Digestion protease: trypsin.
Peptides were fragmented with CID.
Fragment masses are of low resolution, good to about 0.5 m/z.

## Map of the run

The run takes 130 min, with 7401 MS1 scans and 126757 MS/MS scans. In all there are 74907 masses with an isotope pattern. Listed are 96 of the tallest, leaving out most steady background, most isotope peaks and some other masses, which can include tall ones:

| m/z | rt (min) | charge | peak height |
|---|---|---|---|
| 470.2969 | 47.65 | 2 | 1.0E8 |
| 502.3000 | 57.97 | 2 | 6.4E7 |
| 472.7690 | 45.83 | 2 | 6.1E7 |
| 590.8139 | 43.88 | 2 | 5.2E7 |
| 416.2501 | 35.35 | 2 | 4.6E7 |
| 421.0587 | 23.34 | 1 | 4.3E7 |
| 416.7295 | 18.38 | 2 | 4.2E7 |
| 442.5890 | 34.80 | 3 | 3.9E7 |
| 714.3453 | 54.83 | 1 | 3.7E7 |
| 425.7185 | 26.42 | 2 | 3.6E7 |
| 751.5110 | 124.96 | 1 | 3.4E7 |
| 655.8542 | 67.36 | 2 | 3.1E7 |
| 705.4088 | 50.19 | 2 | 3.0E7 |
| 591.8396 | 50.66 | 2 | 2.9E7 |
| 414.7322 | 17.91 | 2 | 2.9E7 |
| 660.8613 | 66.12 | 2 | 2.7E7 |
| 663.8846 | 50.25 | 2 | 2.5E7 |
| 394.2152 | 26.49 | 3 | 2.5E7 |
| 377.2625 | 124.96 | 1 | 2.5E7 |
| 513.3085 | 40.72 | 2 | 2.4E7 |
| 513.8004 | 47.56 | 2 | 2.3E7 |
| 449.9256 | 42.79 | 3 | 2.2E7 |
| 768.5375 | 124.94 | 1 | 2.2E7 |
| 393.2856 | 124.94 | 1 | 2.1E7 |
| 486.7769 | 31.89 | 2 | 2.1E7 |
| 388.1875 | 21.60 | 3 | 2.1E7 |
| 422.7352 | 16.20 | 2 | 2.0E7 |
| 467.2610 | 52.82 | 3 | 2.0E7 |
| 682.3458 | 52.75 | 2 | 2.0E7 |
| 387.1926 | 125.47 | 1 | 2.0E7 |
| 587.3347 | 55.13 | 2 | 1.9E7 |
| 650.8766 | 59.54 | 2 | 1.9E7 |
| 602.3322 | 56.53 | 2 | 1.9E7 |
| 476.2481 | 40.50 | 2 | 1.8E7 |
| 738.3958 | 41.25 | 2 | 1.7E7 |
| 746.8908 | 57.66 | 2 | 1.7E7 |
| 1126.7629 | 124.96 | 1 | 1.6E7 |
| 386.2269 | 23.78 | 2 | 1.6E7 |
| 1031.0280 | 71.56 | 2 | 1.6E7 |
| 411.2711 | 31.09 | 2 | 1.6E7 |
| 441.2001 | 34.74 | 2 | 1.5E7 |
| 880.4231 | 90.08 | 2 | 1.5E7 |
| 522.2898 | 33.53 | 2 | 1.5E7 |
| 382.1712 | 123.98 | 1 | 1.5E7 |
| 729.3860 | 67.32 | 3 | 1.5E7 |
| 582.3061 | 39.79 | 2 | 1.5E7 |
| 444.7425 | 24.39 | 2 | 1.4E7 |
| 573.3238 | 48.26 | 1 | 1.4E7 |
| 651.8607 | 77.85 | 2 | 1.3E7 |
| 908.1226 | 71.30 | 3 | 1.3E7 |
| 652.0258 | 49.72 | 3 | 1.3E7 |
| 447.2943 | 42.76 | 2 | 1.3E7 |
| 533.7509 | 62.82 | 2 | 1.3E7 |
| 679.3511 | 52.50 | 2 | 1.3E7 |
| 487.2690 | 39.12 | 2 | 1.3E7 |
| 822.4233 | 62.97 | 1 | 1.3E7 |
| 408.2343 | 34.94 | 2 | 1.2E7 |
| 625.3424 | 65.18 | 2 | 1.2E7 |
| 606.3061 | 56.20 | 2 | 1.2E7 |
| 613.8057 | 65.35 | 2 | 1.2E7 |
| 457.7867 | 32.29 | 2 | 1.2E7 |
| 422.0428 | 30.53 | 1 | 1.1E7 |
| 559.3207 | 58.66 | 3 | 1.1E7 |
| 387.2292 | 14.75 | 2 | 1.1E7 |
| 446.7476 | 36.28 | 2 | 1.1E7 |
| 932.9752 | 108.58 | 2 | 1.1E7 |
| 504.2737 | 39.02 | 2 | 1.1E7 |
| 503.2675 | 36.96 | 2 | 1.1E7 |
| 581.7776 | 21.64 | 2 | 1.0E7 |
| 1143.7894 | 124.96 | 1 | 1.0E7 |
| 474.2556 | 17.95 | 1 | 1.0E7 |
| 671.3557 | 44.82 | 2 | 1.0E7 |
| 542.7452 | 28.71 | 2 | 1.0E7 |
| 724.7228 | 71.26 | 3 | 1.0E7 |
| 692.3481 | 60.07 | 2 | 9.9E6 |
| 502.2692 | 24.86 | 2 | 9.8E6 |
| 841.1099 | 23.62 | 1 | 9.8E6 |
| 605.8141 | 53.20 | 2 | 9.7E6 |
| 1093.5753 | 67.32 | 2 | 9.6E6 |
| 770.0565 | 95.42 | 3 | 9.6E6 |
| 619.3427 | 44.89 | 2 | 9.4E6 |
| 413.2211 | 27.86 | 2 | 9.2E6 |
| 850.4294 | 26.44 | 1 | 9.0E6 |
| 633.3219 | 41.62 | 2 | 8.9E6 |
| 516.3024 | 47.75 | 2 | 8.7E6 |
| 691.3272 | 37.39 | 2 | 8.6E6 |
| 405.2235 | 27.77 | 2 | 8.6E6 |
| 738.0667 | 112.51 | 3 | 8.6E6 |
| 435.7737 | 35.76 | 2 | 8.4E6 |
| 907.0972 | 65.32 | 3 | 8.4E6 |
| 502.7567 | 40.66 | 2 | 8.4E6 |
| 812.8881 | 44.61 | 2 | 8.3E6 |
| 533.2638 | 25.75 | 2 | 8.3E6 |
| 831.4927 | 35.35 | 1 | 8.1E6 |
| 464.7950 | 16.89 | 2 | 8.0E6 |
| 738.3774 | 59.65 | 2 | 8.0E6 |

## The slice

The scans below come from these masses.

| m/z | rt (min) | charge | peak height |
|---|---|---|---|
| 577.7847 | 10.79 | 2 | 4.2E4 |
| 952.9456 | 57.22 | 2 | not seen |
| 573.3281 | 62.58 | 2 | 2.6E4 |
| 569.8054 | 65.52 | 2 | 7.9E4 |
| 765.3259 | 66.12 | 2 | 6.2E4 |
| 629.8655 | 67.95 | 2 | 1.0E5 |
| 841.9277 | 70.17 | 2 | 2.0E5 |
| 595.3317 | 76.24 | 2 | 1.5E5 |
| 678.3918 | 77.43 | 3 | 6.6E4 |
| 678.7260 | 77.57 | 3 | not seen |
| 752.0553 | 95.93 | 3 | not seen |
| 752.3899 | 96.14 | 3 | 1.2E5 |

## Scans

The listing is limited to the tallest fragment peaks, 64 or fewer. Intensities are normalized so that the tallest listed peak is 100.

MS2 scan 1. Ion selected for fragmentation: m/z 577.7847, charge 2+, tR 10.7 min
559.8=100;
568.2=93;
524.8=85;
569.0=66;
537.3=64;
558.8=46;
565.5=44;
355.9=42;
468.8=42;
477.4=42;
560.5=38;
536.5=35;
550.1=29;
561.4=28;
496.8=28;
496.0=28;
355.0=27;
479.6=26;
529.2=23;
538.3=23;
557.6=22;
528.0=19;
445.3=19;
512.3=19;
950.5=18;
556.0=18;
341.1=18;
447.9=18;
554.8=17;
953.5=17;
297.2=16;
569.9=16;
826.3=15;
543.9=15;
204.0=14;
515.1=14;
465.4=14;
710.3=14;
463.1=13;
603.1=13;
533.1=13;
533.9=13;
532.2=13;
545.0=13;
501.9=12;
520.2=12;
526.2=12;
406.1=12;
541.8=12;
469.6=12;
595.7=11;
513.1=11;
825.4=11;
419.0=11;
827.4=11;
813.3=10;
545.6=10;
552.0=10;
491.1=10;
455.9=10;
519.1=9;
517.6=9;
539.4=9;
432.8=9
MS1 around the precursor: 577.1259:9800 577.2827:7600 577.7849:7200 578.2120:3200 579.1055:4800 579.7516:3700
Proposed sequence: AEQDAQIGHGK picked at isotope +1 - firm, 99%
Fragment matches: y2 = 204.0; y3 = 341.1; y7 = 710.3; y7²⁺ = 355.9; y8 = 825.4; y9 = 953.5; y9²⁺ = 477.4; y10²⁺ = 541.8; b5 = 515.1; b8 = 813.3; b9 = 950.5; precursor-H2O²⁺ = 568.2

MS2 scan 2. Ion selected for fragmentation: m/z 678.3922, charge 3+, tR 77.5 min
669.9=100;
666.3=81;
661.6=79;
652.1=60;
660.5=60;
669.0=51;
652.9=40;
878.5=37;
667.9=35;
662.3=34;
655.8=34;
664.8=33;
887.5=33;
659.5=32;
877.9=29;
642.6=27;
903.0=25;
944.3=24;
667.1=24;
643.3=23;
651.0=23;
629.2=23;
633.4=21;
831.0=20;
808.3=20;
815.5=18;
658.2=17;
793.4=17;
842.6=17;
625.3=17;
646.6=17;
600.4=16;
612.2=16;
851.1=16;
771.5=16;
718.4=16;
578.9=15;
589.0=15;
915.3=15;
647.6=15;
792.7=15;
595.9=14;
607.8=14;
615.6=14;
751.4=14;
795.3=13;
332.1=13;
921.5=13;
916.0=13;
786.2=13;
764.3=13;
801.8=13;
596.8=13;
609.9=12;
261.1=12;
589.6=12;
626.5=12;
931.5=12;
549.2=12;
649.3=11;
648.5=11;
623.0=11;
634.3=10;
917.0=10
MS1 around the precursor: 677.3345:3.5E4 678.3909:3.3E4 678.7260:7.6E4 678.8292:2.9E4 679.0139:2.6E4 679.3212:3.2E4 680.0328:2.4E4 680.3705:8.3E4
Proposed sequence: LFAVGTSASLIGTGVTNAIIK - good, 90%
Fragment matches: y6 = 659.5; y8 = 815.5; y12²⁺ = 600.4; b2 = 261.1; b3 = 332.1; b13²⁺ = 609.9; b17²⁺ = 795.3; b18²⁺ = 831.0; b20²⁺ = 944.3; b19²⁺ or y19²⁺ = 887.5

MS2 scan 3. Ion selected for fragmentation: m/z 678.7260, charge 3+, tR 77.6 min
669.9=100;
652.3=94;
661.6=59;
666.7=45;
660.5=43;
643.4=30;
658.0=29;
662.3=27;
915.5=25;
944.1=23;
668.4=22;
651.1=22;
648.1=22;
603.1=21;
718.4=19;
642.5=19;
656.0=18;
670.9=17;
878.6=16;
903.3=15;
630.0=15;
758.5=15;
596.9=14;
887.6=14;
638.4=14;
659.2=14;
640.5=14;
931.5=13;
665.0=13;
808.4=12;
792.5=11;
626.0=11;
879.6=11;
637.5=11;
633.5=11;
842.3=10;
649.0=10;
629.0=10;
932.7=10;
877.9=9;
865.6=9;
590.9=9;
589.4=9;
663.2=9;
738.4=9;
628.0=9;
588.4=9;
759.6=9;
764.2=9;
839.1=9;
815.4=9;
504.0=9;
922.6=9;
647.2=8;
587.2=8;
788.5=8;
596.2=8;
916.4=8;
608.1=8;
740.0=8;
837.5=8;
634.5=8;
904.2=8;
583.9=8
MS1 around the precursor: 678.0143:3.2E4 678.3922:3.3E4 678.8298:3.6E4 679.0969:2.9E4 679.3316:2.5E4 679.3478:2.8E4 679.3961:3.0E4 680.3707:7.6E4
Proposed sequence: LFAVGTSASLIGTGVTNAIIK picked at isotope +1 - fair, 65%
Fragment matches: y7 = 758.5; y8 = 815.4; b6 = 589.4; b14²⁺ = 638.4; b16²⁺ = 738.4; b20²⁺ = 944.1; y7 M+1 = 759.6

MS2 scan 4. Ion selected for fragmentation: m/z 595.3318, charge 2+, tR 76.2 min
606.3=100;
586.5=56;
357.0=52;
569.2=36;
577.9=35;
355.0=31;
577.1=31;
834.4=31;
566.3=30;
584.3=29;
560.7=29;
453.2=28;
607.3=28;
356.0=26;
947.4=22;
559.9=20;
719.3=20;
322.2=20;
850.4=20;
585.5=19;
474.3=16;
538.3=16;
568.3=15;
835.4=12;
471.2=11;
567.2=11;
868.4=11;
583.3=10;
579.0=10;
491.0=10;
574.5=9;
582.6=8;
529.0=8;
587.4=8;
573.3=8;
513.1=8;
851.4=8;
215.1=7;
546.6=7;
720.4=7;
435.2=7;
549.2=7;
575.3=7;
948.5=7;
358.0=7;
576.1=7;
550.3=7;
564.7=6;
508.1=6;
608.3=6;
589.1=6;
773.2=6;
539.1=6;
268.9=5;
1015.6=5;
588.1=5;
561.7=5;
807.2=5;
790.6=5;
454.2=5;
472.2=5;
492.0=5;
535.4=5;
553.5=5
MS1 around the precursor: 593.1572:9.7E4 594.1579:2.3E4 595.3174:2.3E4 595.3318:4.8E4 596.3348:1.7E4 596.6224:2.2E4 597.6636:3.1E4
Proposed sequence: EILDIGNIFR - firm, 99%
Fragment matches: y2 = 322.2; y3 = 435.2; y4 = 549.2; y5 = 606.3; y6 = 719.3; y7 = 834.4; y8 = 947.4; y8²⁺ = 474.3; b4 = 471.2; b5 = 584.3; b8 = 868.4; b9 = 1015.6; b4-H2O = 453.2; b5-H2O = 566.3; b8-H2O = 850.4; a2 = 215.1; precursor-H2O²⁺ = 586.5; b4 M+1 = 472.2; b5-H2O M+1 = 567.2; y5 M+1 = 607.3; y6 M+1 = 720.4; y7 M+1 = 835.4; y8 M+1 = 948.5

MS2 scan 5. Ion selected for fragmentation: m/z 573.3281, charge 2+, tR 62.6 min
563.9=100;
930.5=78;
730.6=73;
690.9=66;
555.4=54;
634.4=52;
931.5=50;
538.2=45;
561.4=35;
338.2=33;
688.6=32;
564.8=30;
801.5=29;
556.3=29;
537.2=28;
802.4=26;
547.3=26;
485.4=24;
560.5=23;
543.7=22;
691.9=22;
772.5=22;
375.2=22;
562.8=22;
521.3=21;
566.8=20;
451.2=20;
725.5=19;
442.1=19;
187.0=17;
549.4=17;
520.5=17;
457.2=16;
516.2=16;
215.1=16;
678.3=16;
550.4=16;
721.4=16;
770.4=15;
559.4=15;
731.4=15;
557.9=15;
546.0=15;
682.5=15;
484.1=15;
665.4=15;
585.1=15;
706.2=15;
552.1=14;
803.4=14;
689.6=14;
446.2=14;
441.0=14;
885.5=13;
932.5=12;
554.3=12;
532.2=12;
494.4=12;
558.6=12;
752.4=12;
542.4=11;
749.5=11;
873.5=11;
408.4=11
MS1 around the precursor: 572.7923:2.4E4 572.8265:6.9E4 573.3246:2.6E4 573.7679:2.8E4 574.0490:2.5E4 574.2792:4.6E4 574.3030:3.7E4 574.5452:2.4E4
Proposed sequence: TLELELADLK picked at isotope +1 - firm, 99%
Fragment matches: y3 = 375.2; y4 = 446.2; y5 = 559.4; y6 = 688.6; y7 = 801.5; y8 = 930.5; b2 = 215.1; b4 = 457.2; b7 = 770.4; b8 = 885.5; b7-H2O = 752.4; a2 = 187.0; precursor-H2O²⁺ = 563.9; y6 M+1 = 689.6; y8 M+1 = 931.5

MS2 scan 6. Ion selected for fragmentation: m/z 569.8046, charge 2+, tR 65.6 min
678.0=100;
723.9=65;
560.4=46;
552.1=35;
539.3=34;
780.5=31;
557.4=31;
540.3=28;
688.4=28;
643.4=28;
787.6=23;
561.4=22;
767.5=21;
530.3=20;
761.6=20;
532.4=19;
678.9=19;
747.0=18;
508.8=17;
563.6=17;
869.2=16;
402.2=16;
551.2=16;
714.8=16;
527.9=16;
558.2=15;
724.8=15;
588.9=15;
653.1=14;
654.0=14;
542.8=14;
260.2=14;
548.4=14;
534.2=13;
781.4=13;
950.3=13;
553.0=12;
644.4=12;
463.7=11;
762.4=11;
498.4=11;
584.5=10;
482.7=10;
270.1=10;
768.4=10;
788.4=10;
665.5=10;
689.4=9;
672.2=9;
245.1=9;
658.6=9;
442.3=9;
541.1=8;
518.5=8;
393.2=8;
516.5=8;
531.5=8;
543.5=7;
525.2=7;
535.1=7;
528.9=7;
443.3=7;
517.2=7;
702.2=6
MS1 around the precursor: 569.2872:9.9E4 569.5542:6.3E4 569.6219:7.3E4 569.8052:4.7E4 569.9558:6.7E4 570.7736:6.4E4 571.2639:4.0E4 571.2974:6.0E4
Proposed sequence: unidentified

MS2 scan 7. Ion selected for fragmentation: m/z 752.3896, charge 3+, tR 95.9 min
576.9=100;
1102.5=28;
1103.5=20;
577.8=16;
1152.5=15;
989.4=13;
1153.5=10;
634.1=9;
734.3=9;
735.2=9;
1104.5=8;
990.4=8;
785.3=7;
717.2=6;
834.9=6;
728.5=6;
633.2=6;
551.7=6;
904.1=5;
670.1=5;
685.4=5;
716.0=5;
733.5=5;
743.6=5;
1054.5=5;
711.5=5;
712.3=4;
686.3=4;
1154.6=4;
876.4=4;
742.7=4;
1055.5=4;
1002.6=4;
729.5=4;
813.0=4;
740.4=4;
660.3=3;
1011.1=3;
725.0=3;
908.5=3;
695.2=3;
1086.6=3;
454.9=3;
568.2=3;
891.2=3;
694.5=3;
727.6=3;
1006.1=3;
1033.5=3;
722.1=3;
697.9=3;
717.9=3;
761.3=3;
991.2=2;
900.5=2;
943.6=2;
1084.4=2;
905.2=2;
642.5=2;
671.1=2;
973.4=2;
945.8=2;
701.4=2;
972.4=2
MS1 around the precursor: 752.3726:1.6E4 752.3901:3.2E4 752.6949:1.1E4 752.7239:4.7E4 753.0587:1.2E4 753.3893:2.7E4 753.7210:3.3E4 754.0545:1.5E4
Proposed sequence: GIFWQEDIIPFFQNATLSK picked at isotope +1 - good, 90%
Fragment matches: y8 = 908.5; y10 = 1152.5; y10²⁺ = 576.9; b7 = 876.4; b8 = 989.4; b9 = 1102.5; b8 M+1 = 990.4; b9 M+1 = 1103.5; y10 M+1 = 1153.5

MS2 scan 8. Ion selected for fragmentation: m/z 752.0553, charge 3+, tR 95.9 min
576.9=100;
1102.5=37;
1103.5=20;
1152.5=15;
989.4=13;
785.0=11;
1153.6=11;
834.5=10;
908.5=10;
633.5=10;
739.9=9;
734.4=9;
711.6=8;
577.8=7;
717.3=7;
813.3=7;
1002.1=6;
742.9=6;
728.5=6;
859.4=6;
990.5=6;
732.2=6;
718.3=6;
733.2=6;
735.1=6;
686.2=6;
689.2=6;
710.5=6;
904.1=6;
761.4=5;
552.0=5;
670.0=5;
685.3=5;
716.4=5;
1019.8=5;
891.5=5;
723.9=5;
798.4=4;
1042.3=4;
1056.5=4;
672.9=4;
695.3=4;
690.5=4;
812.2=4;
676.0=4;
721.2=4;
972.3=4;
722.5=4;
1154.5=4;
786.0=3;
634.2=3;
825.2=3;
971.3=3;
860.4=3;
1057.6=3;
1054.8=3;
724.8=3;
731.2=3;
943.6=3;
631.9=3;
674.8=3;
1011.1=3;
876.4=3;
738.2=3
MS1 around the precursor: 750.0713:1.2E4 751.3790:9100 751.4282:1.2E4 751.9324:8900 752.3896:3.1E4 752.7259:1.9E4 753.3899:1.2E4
Proposed sequence: GIFWQEDIIPFFQNATLSK - good, 90%
Fragment matches: y8 = 908.5; y10 = 1152.5; y10²⁺ = 576.9; y11²⁺ = 633.5; b7 = 876.4; b8 = 989.4; b9 = 1102.5; y8-NH3 = 891.5; b8 M+1 = 990.5; b9 M+1 = 1103.5; y10 M+1 = 1153.6

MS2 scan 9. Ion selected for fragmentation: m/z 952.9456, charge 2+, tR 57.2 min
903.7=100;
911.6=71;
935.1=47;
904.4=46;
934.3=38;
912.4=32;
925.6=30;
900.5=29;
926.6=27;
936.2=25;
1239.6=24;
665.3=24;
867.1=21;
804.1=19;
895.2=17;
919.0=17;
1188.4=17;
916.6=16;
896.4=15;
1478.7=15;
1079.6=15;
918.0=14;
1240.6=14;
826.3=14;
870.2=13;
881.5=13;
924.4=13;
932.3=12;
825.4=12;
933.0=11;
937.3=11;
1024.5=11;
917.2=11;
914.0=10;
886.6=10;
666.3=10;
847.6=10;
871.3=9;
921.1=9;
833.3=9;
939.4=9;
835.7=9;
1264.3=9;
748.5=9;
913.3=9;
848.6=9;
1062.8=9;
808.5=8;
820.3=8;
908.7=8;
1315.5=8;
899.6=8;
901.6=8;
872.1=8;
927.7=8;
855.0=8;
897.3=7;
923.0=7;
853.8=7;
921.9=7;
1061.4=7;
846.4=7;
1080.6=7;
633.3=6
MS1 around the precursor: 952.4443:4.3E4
Proposed sequence: NVVLYQYQAC(cam)PFC(cam)NK picked at isotope +1 - good, 85%
Fragment matches: y5 = 665.3; y6 = 825.4; y7 = 896.4; y8 = 1024.5; y10 = 1315.5; y11 = 1478.7; b9 = 1079.6; b10 = 1239.6; y5 M+1 = 666.3; y7 M+1 = 897.3; b9 M+1 = 1080.6; b10 M+1 = 1240.6

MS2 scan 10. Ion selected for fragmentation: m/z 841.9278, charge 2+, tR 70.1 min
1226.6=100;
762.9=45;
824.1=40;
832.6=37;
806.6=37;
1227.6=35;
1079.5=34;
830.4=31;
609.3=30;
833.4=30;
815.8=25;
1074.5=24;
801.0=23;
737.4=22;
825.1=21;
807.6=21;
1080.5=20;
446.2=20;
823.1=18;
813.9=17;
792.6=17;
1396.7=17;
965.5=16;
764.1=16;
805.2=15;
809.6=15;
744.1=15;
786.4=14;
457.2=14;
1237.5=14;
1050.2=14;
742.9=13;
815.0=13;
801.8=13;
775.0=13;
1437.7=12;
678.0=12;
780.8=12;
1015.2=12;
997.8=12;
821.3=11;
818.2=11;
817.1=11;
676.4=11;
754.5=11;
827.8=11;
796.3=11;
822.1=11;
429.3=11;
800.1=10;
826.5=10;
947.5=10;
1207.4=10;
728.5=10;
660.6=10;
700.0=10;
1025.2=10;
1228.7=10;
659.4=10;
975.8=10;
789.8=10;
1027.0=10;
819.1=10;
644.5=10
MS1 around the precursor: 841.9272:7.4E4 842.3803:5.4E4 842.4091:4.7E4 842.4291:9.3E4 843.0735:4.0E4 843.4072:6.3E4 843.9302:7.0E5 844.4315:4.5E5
Proposed sequence: SAQGIFNDLQYSLAR - firm, 99%
Fragment matches: y4 = 446.2; y5 = 609.3; y6 = 737.4; y8 = 965.5; y9 = 1079.5; y10 = 1226.6; y12 = 1396.7; y13²⁺ = 762.9; b5 = 457.2; b10 = 1074.5; b11 = 1237.5; b13 = 1437.7; y8-H2O = 947.5; a5 or y4-NH3 = 429.3; precursor-H2O²⁺ = 832.6; y9 M+1 = 1080.5; y10 M+1 = 1227.6

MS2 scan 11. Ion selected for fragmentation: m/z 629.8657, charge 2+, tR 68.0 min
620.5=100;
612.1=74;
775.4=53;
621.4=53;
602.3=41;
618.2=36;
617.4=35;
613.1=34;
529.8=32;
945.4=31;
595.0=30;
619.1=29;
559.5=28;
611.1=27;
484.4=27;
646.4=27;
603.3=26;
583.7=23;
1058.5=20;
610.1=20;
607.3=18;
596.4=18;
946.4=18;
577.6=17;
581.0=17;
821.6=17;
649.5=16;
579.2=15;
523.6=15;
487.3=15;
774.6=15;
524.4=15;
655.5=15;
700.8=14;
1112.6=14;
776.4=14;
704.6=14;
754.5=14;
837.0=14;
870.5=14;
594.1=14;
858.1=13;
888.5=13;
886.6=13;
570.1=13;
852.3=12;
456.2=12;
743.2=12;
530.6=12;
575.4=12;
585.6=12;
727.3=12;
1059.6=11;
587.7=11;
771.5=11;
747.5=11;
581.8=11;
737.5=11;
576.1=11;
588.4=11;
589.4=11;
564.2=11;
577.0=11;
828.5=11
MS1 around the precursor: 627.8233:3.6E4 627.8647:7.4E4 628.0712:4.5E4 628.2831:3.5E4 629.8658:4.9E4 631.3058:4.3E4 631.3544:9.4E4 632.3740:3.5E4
Proposed sequence: ISLGIEASDLLK - firm, 99%
Fragment matches: y5 = 575.4; y6 = 646.4; y7 = 775.4; y8 = 888.5; y9 = 945.4; y10 = 1058.5; y10²⁺ = 529.8; b5 = 484.4; b8 = 771.5; b11 = 1112.6; a5 = 456.2; precursor-H2O²⁺ = 620.5; y7 M+1 = 776.4; y9 M+1 = 946.4; y10 M+1 = 1059.6

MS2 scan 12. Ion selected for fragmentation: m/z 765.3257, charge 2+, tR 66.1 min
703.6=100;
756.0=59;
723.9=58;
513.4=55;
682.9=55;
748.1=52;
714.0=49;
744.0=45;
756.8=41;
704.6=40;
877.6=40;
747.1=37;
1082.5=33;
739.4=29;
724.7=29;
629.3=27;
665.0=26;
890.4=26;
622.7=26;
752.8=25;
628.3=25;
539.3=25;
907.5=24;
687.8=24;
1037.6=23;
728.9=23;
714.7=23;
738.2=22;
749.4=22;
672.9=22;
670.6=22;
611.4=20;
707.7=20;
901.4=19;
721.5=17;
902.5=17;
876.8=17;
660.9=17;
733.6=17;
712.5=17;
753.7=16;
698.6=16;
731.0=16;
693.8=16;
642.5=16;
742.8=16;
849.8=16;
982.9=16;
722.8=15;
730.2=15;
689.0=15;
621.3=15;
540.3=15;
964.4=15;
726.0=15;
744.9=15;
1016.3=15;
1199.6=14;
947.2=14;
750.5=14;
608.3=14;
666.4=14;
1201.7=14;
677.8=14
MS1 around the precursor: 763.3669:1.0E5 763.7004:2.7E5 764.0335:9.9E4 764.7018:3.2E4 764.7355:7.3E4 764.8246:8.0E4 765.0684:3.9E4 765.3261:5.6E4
Proposed sequence: EAMC(cam)FMMDPALGR picked at isotope +1 - tentative, 45%
Fragment matches: y5 = 513.4; y6 = 628.3; y8 = 890.4; y9 = 1037.6; y11²⁺ = 665.0; b7 = 901.4; b8 = 1016.3; b5-H2O = 621.3; precursor-H2O²⁺ = 756.0

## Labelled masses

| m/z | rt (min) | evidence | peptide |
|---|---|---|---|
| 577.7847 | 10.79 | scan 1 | AEQDAQIGHGK picked at isotope +1 |
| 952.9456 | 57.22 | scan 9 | NVVLYQYQAC(cam)PFC(cam)NK picked at isotope +1 |
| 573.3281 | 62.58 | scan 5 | TLELELADLK picked at isotope +1 |
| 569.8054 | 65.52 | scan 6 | no label |
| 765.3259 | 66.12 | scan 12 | EAMC(cam)FMMDPALGR picked at isotope +1 (only a guess) |
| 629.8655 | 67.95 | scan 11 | ISLGIEASDLLK |
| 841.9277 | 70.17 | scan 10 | SAQGIFNDLQYSLAR |
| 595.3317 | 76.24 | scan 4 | EILDIGNIFR |
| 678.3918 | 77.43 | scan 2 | LFAVGTSASLIGTGVTNAIIK |
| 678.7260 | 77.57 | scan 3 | LFAVGTSASLIGTGVTNAIIK picked at isotope +1 (uncertain) |
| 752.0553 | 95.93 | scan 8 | GIFWQEDIIPFFQNATLSK |
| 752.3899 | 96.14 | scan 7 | GIFWQEDIIPFFQNATLSK picked at isotope +1 |